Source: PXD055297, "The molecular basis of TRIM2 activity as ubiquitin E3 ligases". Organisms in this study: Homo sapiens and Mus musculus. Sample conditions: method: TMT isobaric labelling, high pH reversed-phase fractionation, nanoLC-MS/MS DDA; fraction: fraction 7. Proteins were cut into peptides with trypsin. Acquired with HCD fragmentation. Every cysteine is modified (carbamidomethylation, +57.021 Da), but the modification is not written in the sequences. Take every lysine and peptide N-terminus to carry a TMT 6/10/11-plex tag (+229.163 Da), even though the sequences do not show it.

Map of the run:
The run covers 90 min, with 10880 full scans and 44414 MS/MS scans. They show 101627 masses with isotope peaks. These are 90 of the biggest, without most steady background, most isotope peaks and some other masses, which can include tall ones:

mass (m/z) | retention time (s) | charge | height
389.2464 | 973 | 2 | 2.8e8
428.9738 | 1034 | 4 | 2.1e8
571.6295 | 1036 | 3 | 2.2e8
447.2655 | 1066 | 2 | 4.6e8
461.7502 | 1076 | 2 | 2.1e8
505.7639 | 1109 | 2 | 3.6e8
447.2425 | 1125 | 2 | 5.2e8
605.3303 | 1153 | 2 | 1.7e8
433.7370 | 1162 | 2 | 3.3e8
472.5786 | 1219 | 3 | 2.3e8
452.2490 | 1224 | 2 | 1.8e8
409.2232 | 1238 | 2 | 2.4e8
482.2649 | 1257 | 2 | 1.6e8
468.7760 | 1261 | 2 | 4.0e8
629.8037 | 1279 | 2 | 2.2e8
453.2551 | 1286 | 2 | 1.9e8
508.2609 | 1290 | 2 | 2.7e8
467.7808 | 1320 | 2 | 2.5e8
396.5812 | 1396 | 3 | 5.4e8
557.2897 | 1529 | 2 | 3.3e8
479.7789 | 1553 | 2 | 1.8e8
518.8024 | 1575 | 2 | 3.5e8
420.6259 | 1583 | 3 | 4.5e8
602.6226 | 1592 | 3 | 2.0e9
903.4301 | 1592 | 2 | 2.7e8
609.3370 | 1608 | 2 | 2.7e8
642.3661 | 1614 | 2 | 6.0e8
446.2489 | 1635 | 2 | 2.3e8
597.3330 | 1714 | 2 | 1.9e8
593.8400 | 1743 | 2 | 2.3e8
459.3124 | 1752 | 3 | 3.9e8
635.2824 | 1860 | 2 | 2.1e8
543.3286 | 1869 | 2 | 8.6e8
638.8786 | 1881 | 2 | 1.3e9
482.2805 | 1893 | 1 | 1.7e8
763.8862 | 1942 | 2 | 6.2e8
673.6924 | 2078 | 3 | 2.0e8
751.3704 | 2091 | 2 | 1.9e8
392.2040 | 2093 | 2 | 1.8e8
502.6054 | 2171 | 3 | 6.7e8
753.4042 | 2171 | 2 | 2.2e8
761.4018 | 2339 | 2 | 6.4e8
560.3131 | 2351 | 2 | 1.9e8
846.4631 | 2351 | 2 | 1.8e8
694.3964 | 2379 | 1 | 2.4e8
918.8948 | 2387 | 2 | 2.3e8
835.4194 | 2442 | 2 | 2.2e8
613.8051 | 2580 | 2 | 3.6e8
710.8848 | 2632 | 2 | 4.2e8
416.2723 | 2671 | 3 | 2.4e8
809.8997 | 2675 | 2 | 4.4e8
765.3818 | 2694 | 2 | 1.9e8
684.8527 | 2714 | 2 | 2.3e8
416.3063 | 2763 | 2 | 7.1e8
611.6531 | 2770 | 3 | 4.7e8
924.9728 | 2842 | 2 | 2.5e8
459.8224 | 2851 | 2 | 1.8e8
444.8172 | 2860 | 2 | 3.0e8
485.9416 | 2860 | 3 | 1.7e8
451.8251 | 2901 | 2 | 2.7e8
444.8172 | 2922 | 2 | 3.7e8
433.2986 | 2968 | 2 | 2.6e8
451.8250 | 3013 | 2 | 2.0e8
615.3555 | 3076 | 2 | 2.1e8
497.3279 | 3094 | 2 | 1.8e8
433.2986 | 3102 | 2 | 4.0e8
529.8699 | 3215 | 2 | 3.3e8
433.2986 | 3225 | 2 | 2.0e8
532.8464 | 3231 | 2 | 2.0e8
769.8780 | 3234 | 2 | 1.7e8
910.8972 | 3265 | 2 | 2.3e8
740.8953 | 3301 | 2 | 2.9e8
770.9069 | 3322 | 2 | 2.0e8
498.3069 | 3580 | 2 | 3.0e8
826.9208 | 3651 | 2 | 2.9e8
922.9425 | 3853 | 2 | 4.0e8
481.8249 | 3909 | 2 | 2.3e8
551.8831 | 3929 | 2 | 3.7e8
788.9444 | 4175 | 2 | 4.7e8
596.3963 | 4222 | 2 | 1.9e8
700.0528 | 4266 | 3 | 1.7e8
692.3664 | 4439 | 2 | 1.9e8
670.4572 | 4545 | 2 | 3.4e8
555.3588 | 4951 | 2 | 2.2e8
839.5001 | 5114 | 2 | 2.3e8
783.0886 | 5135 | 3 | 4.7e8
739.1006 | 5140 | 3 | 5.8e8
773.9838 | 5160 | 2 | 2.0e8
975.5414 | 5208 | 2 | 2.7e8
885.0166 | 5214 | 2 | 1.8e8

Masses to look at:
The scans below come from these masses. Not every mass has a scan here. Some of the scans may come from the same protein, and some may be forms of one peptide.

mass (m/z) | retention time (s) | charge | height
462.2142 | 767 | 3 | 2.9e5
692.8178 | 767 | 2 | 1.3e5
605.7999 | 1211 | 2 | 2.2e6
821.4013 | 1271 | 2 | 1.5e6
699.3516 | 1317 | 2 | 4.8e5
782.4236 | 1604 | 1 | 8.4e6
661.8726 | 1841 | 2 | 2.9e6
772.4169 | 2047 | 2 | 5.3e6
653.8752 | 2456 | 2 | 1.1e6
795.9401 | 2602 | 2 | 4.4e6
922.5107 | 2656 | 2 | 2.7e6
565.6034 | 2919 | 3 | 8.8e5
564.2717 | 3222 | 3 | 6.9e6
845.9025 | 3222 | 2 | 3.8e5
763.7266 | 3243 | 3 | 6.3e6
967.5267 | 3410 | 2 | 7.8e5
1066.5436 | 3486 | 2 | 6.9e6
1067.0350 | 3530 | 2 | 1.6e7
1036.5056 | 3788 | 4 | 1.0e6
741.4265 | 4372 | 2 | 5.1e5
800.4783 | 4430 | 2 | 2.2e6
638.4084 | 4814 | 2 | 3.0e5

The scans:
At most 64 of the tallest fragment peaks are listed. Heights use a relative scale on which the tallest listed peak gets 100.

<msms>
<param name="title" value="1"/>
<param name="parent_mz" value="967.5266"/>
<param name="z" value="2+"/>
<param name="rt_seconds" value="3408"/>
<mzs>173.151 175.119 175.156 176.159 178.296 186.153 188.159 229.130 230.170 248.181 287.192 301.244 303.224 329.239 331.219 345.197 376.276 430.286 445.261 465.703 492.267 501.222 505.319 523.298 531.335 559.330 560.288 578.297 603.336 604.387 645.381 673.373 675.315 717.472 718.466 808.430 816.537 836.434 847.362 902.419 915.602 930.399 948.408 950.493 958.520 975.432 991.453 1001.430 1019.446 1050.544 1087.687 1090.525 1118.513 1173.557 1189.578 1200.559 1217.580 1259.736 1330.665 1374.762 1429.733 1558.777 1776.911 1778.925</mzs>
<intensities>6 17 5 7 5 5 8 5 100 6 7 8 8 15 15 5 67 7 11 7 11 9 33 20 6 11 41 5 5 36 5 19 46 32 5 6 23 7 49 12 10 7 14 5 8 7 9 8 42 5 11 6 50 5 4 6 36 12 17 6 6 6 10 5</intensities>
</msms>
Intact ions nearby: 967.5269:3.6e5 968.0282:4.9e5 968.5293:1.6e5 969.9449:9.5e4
Hits: {"TNDDGDTAVVIVEK": "99%"}
Peak annotations:
y1: 376.276
y2: 505.319
y3: 604.387
y4: 717.472
y5: 816.537
y6: 915.602
y8: 1087.687
y10: 1259.736
y11: 1374.762
b1: 331.219
b2: 445.261
b3: 560.288
b4: 675.315
b6: 847.362
b7: 948.408
b8: 1019.446
b9: 1118.513
b10: 1217.580
b11: 1330.665
b12: 1429.733
b13: 1558.777
b7-H2O: 930.399
b8-H2O: 1001.430
b10-NH3: 1200.559
a1: 303.224
a8: 991.453
a9: 1090.525
precursor-H2O^2: 958.520
whole tag: 230.170

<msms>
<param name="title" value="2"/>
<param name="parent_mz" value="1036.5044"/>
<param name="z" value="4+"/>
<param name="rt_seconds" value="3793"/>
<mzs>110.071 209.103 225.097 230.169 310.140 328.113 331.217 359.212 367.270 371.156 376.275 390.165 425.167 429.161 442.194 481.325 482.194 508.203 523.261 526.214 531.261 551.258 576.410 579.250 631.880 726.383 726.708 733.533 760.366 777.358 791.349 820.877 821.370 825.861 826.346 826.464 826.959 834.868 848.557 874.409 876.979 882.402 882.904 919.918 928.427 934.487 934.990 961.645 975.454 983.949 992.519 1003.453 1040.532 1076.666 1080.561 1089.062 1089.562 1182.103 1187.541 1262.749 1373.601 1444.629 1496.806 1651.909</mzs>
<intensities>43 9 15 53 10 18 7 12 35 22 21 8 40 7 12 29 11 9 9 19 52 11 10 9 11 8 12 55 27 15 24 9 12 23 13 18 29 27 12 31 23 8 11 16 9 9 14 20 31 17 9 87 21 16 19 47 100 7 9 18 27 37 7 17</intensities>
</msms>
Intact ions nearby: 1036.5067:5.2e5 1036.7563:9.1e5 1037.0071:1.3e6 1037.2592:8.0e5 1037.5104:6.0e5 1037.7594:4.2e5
Hits: {"EGDTQNEPSGEAHSLGQPPDDTPYEWDLDKK": "99%"}
Peak annotations:
y1: 376.275
y2: 733.533
y2^2: 367.270
y3: 848.557
y4: 961.645
y4^2: 481.325
y5: 1076.666
y6: 1262.749
y6^2: 631.880
y9: 1651.909
y9^2: 826.464
y10^2: 876.979
y11^2: 934.487
y13^2: 1040.532
y14^2: 1089.062
y14^3: 726.383
b1: 359.212
b3: 531.261
b5: 760.366
b6: 874.409
b7: 1003.453
b9: 1187.541
b11: 1373.601
b12: 1444.629
b13^2: 791.349
b14^2: 834.868
b16^2: 919.918
b17^2: 983.949
b14-H2O^2: 825.861
b14-NH3^2: 826.346
b15-H2O^2: 882.402
b15-NH3^2: 882.904
a1: 331.217
a7: 975.454
internal-AH: 209.103
internal-HS: 225.097
internal-PPD: 310.140
internal-PDD: 328.113
internal-EPSG: 371.156
internal-PYE: 390.165
internal-PPDD: 425.167
internal-PDDT: 429.161
internal-PSGEA: 442.194
internal-PPDDT: 526.214
internal-PSGEAH: 579.250
Imm-H: 110.071
whole tag: 230.169
y9^2 13C: 826.959
y11^2 13C: 934.990
y14^2 13C: 1089.562

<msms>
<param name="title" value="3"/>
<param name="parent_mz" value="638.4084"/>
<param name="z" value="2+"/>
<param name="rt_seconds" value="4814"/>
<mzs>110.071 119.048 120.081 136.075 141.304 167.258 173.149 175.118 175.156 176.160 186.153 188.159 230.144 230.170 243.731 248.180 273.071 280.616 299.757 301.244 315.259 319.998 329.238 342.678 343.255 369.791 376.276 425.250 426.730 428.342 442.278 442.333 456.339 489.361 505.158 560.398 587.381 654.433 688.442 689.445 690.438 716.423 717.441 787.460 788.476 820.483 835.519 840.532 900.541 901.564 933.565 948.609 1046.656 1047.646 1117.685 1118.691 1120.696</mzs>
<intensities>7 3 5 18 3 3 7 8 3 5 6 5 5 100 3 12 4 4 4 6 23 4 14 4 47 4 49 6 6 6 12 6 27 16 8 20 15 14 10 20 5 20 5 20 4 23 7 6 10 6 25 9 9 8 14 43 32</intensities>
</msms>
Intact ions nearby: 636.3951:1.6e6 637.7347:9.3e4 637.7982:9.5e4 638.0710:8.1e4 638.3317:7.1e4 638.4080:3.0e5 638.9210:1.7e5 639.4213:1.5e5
Hits: {"LLMEAIK": "80%", "LLMEALK": "15%"}
Leucine and isoleucine cannot be told apart here.
Peak annotations (top candidate):
y1: 376.276
y2: 489.361
y3: 560.398
y4: 689.445
y5: 820.483
y6: 933.565
b1: 343.255
b2: 456.339
b3: 587.381
b4: 716.423
b5: 787.460
b6: 900.541
a1: 315.259
a2: 428.342
whole tag: 230.170

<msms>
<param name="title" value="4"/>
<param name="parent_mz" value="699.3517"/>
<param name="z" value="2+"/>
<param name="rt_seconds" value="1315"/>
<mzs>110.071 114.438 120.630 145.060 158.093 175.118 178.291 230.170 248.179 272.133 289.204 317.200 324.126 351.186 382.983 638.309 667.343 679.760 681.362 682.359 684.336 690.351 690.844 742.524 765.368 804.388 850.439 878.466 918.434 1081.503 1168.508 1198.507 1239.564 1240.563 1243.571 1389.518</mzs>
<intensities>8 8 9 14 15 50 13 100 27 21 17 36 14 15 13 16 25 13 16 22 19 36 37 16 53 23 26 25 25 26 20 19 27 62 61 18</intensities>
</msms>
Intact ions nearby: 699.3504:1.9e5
Hits: {"SYNGGGIGSSNR": "99%"}
Peak annotations:
y1: 175.118
y7: 690.351
y9: 804.388
y10: 918.434
y11: 1081.503
b1: 317.200
b6: 765.368
b7: 878.466
y1-NH3: 158.093
y2-NH3: 272.133
a1: 289.204
precursor-NH3^2: 690.844
whole tag: 230.170

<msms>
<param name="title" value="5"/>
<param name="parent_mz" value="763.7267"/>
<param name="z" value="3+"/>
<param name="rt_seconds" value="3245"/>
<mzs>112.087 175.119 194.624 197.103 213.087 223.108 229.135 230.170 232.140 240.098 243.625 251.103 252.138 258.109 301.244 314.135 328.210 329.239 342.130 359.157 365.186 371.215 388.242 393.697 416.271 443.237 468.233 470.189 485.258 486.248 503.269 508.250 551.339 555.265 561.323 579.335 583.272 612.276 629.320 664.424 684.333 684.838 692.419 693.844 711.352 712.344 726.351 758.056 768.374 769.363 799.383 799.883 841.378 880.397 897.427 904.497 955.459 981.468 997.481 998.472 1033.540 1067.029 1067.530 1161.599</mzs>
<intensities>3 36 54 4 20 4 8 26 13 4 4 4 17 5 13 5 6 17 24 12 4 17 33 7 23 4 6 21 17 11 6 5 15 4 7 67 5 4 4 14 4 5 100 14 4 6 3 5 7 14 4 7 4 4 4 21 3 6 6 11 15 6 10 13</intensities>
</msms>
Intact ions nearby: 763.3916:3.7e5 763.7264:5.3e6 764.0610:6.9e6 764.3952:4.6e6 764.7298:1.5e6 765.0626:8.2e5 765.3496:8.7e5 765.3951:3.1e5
Hits: {"VSYIPDEQITQGPEN(deam)GRR": "99%"}
Peak annotations:
y1: 175.119
y3: 388.242
y3^2: 194.624
y4: 503.269
y4^2: 252.138
y6^2: 365.186
y7^2: 393.697
y9^2: 508.250
y14^2: 799.383
b1: 329.239
b2: 416.271
b3: 579.335
b4: 692.419
b6: 904.497
b7: 1033.540
b8: 1161.599
y3-NH3: 371.215
y4-H2O: 485.258
y4-NH3^2: 243.625
y6-H2O: 711.352
y6-NH3: 712.344
y7-H2O: 768.374
y7-NH3: 769.363
y9-H2O: 997.481
y9-NH3: 998.472
y12-H2O^2: 684.333
b3-H2O: 561.323
a1: 301.244
a3: 551.339
a4: 664.424
precursor-NH3^3: 758.056
internal-PD: 213.087
internal-SY-CO: 223.108
internal-EQ-H2O: 240.098
internal-SY: 251.103
internal-EQ: 258.109
internal-PDE: 342.130
internal-PDEQ: 470.189
internal-PDEQI: 583.272
Imm-R-NH3: 112.087
whole tag: 230.170
y12-H2O^2 13C: 684.838
y14^2 13C: 799.883

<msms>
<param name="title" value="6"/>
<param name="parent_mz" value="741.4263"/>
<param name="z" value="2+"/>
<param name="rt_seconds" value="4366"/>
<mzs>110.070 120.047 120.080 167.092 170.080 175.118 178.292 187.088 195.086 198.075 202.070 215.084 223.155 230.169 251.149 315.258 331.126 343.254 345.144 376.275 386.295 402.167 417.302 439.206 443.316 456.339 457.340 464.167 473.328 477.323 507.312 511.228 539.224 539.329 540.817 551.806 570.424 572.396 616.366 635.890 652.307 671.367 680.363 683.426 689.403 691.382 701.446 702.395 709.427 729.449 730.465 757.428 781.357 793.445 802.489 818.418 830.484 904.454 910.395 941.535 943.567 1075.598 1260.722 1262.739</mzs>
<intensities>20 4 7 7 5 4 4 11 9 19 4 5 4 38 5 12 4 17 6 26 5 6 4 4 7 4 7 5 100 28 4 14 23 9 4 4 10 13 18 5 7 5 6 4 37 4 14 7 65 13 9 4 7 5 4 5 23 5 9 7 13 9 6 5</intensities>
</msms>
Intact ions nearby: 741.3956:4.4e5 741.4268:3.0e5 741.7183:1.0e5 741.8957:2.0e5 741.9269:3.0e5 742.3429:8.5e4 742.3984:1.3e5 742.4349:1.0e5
Hits: {"LM(ox)W(kyn)IPDTK": "90%"}
Peak annotations:
y1: 376.275
y2: 477.323
y4: 689.403
y5: 802.489
b1: 343.254
b3: 680.363
b4: 793.445
y7-CH4SO: 1075.598
b3-CH4SO: 616.366
b4-CH4SO: 729.449
a1: 315.258
precursor-CH4SO^2: 709.427
whole tag: 230.169

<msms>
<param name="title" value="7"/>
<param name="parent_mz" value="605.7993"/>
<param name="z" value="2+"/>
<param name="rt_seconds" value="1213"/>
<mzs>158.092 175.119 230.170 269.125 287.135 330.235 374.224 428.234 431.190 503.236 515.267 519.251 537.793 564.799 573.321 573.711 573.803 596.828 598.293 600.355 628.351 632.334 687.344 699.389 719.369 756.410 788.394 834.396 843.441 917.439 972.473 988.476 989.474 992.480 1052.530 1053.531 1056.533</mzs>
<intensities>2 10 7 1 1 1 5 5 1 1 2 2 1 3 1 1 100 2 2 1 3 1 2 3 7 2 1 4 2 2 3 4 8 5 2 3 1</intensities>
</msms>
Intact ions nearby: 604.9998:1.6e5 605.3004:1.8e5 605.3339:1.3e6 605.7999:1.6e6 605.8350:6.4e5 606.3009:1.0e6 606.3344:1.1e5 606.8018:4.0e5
Hits: {"M(ox)DSIAGSER": "90%"}
Peak annotations:
y1: 175.119
y5: 519.251
y6: 632.334
y7: 719.369
y8: 834.396
y1-NH3: 158.092
y2-NH3: 287.135
y4-NH3: 431.190
b2-CH4SO: 428.234
b3-CH4SO: 515.267
b4-CH4SO: 628.351
b5-CH4SO: 699.389
b6-CH4SO: 756.410
b7-CH4SO: 843.441
precursor-CH4SO^2: 573.803
whole tag: 230.170

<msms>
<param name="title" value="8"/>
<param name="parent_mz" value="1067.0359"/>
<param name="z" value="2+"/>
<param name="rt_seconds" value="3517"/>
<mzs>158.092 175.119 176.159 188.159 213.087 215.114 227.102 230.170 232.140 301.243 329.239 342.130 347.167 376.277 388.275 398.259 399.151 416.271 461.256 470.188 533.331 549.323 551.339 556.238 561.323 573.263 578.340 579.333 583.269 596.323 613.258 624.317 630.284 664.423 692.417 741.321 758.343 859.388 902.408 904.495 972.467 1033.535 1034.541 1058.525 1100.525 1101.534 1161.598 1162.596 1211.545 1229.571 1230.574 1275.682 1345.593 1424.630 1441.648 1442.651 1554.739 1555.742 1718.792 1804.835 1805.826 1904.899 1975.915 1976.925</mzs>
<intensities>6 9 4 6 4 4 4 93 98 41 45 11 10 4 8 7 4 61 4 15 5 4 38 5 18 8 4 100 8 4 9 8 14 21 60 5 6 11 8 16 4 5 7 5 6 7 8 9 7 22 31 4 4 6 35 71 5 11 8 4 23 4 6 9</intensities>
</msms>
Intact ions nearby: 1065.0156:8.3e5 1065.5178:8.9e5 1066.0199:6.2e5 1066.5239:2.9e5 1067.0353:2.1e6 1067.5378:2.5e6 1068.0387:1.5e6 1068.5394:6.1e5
Compared with scan 5, this peptide measures about 156.10 Da lighter. Shared peaks include that scan's b1, b2, b3, b4, b6, b7, b8 and y1. Moved by the same mass: scan 5's y3 to 232.140 (y2 here), y4 to 347.167 (y3 here).
Hits: {"VSYIPDEQITQGPEN(deam)GR": "99%"}
Peak annotations:
y1: 175.119
y2: 232.140
y3: 347.167
y5: 573.263
y6: 630.284
y7: 758.343
y8: 859.388
y9: 972.467
y10: 1100.525
y11: 1229.571
y13: 1441.648
y14: 1554.739
y16: 1804.835
b1: 329.239
b2: 416.271
b3: 579.333
b4: 692.417
b6: 904.495
b7: 1033.535
b8: 1161.598
y1-NH3: 158.092
y2-NH3: 215.114
y5-NH3: 556.238
y6-NH3: 613.258
y7-NH3: 741.321
y13-NH3: 1424.630
b2-H2O: 398.259
b3-H2O: 561.323
a1: 301.243
a2: 388.275
a3: 551.339
a4: 664.423
precursor-NH3^2: 1058.525
internal-PD: 213.087
internal-PE: 227.102
internal-PDE: 342.130
internal-GPEN(deam): 399.151
internal-PDEQ: 470.188
internal-PDEQI: 583.269
whole tag: 230.170
y10 13C: 1101.534
b8 13C: 1162.596
y11 13C: 1230.574

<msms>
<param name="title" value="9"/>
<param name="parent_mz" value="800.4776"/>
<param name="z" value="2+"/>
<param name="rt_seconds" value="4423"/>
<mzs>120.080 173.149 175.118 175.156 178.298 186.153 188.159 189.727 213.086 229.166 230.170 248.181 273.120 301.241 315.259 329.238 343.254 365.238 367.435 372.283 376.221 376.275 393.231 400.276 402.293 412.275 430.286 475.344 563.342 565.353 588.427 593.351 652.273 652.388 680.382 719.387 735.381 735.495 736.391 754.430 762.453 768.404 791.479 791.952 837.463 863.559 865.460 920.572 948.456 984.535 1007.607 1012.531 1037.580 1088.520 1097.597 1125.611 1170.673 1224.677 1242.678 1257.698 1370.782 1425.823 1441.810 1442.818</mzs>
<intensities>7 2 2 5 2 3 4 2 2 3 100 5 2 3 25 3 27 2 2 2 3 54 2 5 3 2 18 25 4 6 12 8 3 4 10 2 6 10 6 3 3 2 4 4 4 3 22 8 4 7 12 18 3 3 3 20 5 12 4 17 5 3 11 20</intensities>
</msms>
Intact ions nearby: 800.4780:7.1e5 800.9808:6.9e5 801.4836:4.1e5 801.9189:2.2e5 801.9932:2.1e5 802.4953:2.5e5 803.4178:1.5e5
Hits: {"ISYSGQFLVK": "99%"}
Peak annotations:
y1: 376.275
y2: 475.344
y3: 588.427
y4: 735.495
y5: 863.559
y6: 920.572
y7: 1007.607
y8: 1170.673
y9: 1257.698
b1: 343.254
b2: 430.286
b3: 593.351
b4: 680.382
b6: 865.460
b7: 1012.531
b8: 1125.611
b9: 1224.677
b2-H2O: 412.275
b5-H2O: 719.387
a1: 315.259
a2: 402.293
a3: 565.353
a4: 652.388
a6: 837.463
a7: 984.535
precursor-H2O^2: 791.479
internal-SGQ: 273.120
Imm-F: 120.080
whole tag: 230.170

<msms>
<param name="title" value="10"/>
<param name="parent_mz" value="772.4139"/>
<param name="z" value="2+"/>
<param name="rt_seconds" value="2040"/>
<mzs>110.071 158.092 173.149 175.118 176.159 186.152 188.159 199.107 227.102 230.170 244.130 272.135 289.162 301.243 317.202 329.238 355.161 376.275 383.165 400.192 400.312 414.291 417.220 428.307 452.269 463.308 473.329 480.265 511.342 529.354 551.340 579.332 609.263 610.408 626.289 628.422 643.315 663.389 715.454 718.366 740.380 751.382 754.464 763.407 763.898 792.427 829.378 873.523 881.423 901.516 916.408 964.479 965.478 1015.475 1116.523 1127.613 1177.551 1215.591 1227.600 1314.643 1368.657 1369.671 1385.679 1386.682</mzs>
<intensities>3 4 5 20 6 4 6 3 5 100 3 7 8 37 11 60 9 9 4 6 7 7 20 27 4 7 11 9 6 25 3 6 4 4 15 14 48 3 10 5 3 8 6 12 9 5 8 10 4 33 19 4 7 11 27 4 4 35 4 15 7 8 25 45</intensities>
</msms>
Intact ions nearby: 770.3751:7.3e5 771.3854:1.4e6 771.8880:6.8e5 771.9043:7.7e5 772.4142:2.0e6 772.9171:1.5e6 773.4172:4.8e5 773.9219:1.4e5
Hits: {"VVTVSGEPEQNR": "99%"}
Peak annotations:
y1: 175.118
y2: 289.162
y3: 417.220
y5: 643.315
y7: 829.378
y8: 916.408
y9: 1015.475
y10: 1116.523
y11: 1215.591
b1: 329.238
b2: 428.307
b3: 529.354
b4: 628.422
b5: 715.454
b7: 901.516
b9: 1127.613
y1-NH3: 158.092
y2-NH3: 272.135
y3-NH3: 400.192
y5-NH3: 626.289
b3-H2O: 511.342
b4-H2O: 610.408
b6-H2O: 754.464
a1: 301.243
a2: 400.312
a7: 873.523
precursor-H2O^2: 763.407
precursor-NH3^2: 763.898
internal-EP-CO: 199.107
internal-EP: 227.102
internal-VSG: 244.130
internal-PEQ: 355.161
whole tag: 230.170

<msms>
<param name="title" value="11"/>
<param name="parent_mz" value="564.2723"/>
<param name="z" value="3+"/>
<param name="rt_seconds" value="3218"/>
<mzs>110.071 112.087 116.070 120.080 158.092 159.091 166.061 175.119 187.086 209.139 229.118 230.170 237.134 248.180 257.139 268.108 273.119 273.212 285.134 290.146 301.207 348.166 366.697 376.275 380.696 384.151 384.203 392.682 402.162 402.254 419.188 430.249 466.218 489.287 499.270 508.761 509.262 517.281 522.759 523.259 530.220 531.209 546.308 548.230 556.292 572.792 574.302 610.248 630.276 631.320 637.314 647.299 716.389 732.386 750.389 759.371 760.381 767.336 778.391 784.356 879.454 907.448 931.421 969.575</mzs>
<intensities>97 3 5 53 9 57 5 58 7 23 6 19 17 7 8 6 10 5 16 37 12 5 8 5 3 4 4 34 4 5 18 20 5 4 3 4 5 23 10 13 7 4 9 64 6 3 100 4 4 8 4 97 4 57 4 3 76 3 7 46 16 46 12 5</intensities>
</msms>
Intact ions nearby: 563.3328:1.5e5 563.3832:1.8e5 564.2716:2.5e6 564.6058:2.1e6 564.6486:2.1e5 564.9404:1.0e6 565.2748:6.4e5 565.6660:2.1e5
Hits: {"AESGWFHVEEDR": "99%"}
Peak annotations:
y1: 175.119
y2: 290.146
y3: 419.188
y4: 548.230
y5: 647.299
y6: 784.356
y6^2: 392.682
y7: 931.421
y7^2: 466.218
b1: 301.207
b2: 430.249
b3: 517.281
b4: 574.302
b5: 760.381
b6: 907.448
b7^2: 522.759
y1-NH3: 158.092
y2-NH3: 273.119
y3-NH3: 402.162
y4-H2O: 530.220
y4-NH3: 531.209
y5-NH3: 630.276
y6-NH3: 767.336
b3-H2O: 499.270
b4-H2O: 556.292
a1: 273.212
a2: 402.254
a3: 489.287
a4: 546.308
a5: 732.386
a6: 879.454
internal-HV-CO: 209.139
internal-VE: 229.118
internal-HV: 237.134
internal-FH-CO: 257.139
internal-FH: 285.134
internal-FHV: 384.203
Imm-H: 110.071
Imm-R-NH3: 112.087
Imm-F: 120.080
Imm-W: 159.091
whole tag: 230.170
b7^2 13C: 523.259

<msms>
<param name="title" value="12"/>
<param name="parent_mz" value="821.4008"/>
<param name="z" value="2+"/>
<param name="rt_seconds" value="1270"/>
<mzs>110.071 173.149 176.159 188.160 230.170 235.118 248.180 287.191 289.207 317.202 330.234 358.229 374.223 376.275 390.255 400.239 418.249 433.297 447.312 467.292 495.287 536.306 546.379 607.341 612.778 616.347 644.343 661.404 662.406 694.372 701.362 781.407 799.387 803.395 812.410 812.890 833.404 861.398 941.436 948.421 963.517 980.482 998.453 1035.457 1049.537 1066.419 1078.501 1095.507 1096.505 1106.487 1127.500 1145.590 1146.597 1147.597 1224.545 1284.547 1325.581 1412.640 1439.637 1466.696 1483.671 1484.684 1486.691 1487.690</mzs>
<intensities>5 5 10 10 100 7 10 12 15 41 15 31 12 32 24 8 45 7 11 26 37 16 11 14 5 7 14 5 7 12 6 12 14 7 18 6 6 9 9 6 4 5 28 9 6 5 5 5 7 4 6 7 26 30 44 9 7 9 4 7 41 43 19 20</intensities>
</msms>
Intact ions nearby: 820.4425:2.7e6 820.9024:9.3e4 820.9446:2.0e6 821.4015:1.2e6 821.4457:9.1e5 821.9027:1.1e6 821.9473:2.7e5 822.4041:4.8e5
Hits: {"STPEGCSSACK": "99%"}
Peak annotations:
y1: 376.275
y2: 536.306
y3: 607.341
y4: 694.372
y5: 781.407
y6: 941.436
y7: 998.453
y8: 1127.500
y9: 1224.545
y9^2: 612.778
y10: 1325.581
b1: 317.202
b2: 418.249
b4: 644.343
b5: 701.362
b6: 861.398
b7: 948.421
b8: 1035.457
b9: 1106.487
b2-H2O: 400.239
a1: 289.207
a2: 390.255
a4: 616.347
a6: 833.404
a9: 1078.501
precursor-NH3^2: 812.890
whole tag: 230.170

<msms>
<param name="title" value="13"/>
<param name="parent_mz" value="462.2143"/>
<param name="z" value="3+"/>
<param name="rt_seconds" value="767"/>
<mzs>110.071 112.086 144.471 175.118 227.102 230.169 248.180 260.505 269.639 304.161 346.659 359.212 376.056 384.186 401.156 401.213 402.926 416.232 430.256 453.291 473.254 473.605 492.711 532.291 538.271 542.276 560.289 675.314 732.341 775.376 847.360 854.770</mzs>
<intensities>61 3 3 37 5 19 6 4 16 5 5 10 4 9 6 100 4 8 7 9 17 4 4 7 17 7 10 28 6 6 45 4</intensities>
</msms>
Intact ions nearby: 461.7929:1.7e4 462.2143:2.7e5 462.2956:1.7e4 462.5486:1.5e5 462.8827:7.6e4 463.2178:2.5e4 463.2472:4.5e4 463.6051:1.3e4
Hits: {"EGGSDGDHPER": "99%"}
Peak annotations:
y1: 175.118
y2: 304.161
y3: 401.213
y4: 538.271
y4^2: 269.639
b1: 359.212
b2: 416.232
b3: 473.254
b4: 560.289
b5: 675.314
b6: 732.341
b7: 847.360
b8^2: 492.711
y3-NH3: 384.186
y6-H2O^2: 346.659
b4-H2O: 542.276
a4: 532.291
internal-PE: 227.102
Imm-H: 110.071
Imm-R-NH3: 112.086
whole tag: 230.169

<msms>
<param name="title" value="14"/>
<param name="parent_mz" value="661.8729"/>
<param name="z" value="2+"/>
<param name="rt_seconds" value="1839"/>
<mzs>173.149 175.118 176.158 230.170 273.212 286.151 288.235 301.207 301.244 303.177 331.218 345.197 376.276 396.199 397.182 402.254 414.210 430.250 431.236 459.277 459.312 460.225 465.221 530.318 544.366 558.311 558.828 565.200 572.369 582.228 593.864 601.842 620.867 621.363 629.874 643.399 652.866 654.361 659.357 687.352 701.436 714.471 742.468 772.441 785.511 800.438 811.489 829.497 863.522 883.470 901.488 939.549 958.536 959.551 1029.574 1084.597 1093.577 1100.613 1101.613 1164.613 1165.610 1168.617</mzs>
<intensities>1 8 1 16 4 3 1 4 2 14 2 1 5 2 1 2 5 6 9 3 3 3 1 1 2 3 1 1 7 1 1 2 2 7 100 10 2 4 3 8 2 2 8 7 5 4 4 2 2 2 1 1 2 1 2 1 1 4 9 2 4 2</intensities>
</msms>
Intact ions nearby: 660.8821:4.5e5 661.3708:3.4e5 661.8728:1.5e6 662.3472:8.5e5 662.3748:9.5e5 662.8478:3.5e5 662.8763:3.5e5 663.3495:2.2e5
Hits: {"AEQEIM(ox)K": "90%"}
Peak annotations:
y1: 376.276
b1: 301.207
b2: 430.250
b3: 558.311
b4: 687.352
b5: 800.438
y2-CH4SO: 459.312
y4-CH4SO: 701.436
y5-CH4SO: 829.497
y6-CH4SO: 958.536
b6-CH4SO: 883.470
a1: 273.212
a2: 402.254
a3: 530.318
a4: 659.357
a5: 772.441
precursor-CH4SO^2: 629.874
precursor-H2O^2: 652.866
whole tag: 230.170

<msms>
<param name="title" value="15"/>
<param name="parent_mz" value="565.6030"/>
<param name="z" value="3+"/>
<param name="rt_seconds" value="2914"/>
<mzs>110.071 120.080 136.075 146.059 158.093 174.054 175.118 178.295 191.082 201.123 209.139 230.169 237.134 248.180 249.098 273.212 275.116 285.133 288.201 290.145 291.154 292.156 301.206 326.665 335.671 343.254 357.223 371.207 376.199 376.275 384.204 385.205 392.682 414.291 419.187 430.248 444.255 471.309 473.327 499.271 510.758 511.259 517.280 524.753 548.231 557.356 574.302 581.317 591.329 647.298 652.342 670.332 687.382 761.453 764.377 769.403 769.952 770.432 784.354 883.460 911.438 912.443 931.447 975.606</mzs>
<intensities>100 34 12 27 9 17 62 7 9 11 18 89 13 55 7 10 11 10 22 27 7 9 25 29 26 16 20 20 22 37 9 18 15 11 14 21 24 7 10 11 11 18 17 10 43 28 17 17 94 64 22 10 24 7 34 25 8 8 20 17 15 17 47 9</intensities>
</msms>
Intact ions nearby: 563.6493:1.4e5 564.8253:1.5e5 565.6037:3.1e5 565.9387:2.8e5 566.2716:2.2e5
Against scan 11, the neutral mass is about 3.99 Da heavier. Recurring here: scan 11's b4, y1, y2, y3, y4, y5, y6 and y6^2. Moved by the same mass, divided by the ion's charge: that scan's b5 to 764.377, b6 to 911.438, b7^2 to 524.753.
Hits: {"AESGW(kyn)FHVEEDR": "90%"}
Peak annotations:
y1: 175.118
y2: 290.145
y3: 419.187
y4: 548.231
y5: 647.298
y6: 784.354
y6^2: 392.682
b1: 301.206
b2: 430.248
b3: 517.280
b4: 574.302
b5: 764.377
b6: 911.438
b7^2: 524.753
y1-NH3: 158.093
b3-H2O: 499.271
a1: 273.212
internal-FHV: 384.204
Imm-H: 110.071
Imm-F: 120.080
whole tag: 230.169
b6 13C: 912.443

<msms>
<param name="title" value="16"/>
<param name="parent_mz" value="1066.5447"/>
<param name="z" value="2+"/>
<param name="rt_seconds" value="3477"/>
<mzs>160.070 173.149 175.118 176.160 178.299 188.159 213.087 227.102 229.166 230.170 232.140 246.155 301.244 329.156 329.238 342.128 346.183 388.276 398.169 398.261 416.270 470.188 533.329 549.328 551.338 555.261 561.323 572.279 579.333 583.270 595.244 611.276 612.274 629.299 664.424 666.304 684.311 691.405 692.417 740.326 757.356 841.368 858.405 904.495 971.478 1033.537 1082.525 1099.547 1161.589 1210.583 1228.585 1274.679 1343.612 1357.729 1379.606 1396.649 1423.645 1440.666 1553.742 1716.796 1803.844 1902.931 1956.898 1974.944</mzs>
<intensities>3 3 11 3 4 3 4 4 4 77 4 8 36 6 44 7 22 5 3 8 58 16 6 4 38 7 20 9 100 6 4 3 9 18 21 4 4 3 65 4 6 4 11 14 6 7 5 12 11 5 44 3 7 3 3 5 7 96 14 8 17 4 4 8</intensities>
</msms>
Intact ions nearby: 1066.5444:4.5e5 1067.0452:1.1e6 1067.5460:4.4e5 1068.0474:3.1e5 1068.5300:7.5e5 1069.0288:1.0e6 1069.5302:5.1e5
Relative to scan 8, the neutral mass is about 0.98 Da lighter. Recurring here: scan 8's b2, b3, b4, b6, b7, b8, y1 and y2. Shifted by that mass: scan 8's y3 to 346.183, y5 to 572.279, y6 to 629.299, y7 to 757.356, y8 to 858.405.
Hits: {"VSYIPDEQITQGPENGR": "99%"}
Peak annotations:
y1: 175.118
y2: 232.140
y3: 346.183
y5: 572.279
y6: 629.299
y7: 757.356
y8: 858.405
y9: 971.478
y10: 1099.547
y11: 1228.585
y12: 1343.612
y13: 1440.666
y14: 1553.742
y15: 1716.796
y16: 1803.844
b1: 329.238
b2: 416.270
b3: 579.333
b4: 692.417
b6: 904.495
b7: 1033.537
b8: 1161.589
b9: 1274.679
y3-NH3: 329.156
y6-NH3: 612.274
y7-NH3: 740.326
y8-NH3: 841.368
y10-NH3: 1082.525
y11-H2O: 1210.583
y13-NH3: 1423.645
b2-H2O: 398.261
b3-H2O: 561.323
b10-H2O: 1357.729
a1: 301.244
a2: 388.276
a3: 551.338
a4: 664.424
internal-PD: 213.087
internal-PE: 227.102
internal-PDE: 342.128
internal-GPEN: 398.169
internal-PDEQ: 470.188
internal-PDEQI: 583.270
whole tag: 230.170

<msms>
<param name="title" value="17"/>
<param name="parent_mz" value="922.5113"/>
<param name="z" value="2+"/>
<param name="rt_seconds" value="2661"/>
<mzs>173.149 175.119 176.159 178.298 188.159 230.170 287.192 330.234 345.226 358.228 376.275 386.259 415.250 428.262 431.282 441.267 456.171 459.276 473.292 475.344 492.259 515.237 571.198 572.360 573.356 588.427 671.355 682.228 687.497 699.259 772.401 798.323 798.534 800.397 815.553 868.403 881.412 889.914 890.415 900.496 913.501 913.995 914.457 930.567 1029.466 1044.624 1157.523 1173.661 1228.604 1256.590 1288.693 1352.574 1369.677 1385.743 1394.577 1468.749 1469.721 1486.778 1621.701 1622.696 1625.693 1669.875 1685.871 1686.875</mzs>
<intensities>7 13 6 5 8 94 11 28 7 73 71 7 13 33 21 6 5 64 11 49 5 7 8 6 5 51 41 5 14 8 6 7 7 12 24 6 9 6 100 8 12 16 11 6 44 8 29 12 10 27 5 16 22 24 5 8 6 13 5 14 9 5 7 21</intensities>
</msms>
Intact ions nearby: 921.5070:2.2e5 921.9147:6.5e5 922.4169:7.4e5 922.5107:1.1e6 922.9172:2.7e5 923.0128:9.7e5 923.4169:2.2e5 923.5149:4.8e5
Hits: {"QTPDENDQVIVK": "99%"}
Peak annotations:
y1: 376.275
y2: 475.344
y3: 588.427
y4: 687.497
y5: 815.553
y7: 1044.624
y8: 1173.661
y9: 1288.693
y10: 1385.743
b1: 358.228
b2: 459.276
b4: 671.355
b5: 800.397
b7: 1029.466
b8: 1157.523
b9: 1256.590
b10: 1369.677
b11: 1468.749
y5-NH3: 798.534
b2-H2O: 441.267
a1: 330.234
a2: 431.282
a5: 772.401
a9: 1228.604
precursor-H2O^2: 913.501
precursor-NH3^2: 913.995
internal-PDEN: 456.171
internal-PDEND: 571.198
internal-PDENDQ: 699.259
whole tag: 230.170

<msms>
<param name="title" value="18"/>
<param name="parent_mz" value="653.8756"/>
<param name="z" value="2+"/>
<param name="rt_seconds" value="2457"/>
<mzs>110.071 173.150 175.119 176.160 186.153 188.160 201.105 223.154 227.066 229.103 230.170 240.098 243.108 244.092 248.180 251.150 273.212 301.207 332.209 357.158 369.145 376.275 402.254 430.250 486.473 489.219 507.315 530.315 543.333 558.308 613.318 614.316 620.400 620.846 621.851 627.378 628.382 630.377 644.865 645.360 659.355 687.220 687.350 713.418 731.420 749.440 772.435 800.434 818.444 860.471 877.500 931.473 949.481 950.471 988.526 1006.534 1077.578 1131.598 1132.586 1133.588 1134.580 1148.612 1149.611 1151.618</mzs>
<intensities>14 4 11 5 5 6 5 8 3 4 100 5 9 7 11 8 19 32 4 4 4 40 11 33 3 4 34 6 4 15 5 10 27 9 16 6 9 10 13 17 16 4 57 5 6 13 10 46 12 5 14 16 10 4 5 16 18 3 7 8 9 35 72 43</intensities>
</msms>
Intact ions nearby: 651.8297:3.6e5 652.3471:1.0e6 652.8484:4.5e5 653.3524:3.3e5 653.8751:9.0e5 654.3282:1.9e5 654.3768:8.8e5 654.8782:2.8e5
Relative to scan 14, this peptide measures about 15.99 Da lighter. Recurring here: that scan's b1, b2, b3, b4, b5 and y1.
Hits: {"AEQEIMK": "99%"}
Peak annotations:
y1: 376.275
y2: 507.315
y3: 620.400
y4: 749.440
y5: 877.500
y6: 1006.534
b1: 301.207
b2: 430.250
b3: 558.308
b4: 687.350
b5: 800.434
b6: 931.473
y5-NH3: 860.471
y6-H2O: 988.526
a1: 273.212
a2: 402.254
a3: 530.315
a4: 659.355
a5: 772.435
precursor-H2O^2: 644.865
precursor-NH3^2: 645.360
whole tag: 230.170

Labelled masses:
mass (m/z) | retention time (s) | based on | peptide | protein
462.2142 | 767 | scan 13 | EGGSDGDHPER | Htatsf1
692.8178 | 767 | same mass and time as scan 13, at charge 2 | EGGSDGDHPER | Htatsf1
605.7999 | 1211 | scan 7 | M(ox)DSIAGSER | Htatsf1
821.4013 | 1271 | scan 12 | STPEGCSSACK | Igf2bp1
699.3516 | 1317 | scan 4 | SYNGGGIGSSNR | Clcn5
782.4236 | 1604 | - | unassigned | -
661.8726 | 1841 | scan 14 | AEQEIM(ox)K | Igf2bp1
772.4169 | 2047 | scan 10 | VVTVSGEPEQNR | Nova1
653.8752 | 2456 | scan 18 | AEQEIMK | Igf2bp1
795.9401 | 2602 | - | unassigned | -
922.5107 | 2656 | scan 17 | QTPDENDQVIVK | Igf2bp1
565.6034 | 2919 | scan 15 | AESGW(kyn)FHVEEDR | Htatsf1
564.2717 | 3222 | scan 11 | AESGWFHVEEDR | Htatsf1
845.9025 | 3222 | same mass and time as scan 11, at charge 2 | AESGWFHVEEDR | Htatsf1
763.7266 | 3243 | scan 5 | VSYIPDEQITQGPEN(deam)GRR | Igf2bp1
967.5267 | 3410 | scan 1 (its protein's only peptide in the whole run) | TNDDGDTAVVIVEK | Stx2 (rests on one peptide)
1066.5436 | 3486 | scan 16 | VSYIPDEQITQGPENGR | Igf2bp1
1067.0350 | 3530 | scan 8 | VSYIPDEQITQGPEN(deam)GR | Igf2bp1
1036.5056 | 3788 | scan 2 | EGDTQNEPSGEAHSLGQPPDDTPYEWDLDKK | Htatsf1
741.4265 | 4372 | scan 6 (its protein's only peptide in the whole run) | LM(ox)W(kyn)IPDTK | Dcaf7 (rests on one peptide)
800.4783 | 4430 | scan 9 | ISYSGQFLVK | Igf2bp1
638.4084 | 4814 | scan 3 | LLMEAIK (I or L uncertain) | Polr1a (or a close relative)

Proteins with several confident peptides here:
- Scans 2, 7, 11, 13 and 15: 4 peptides of 17S U2 SnRNP complex component HTATSF1 (Htatsf1, Q8BGC0). These scans cover residues 28-58, 121-132, 386-394 and 452-462 of its 757 residues.
- Scans 5, 8, 9, 12, 14, 16, 17 and 18: 6 peptides of Insulin-like growth factor 2 mRNA-binding protein 1 (Igf2bp1, O88477). These scans cover residues 27-36, 151-168, 248-258, 339-345 and 527-538 of its 577 residues.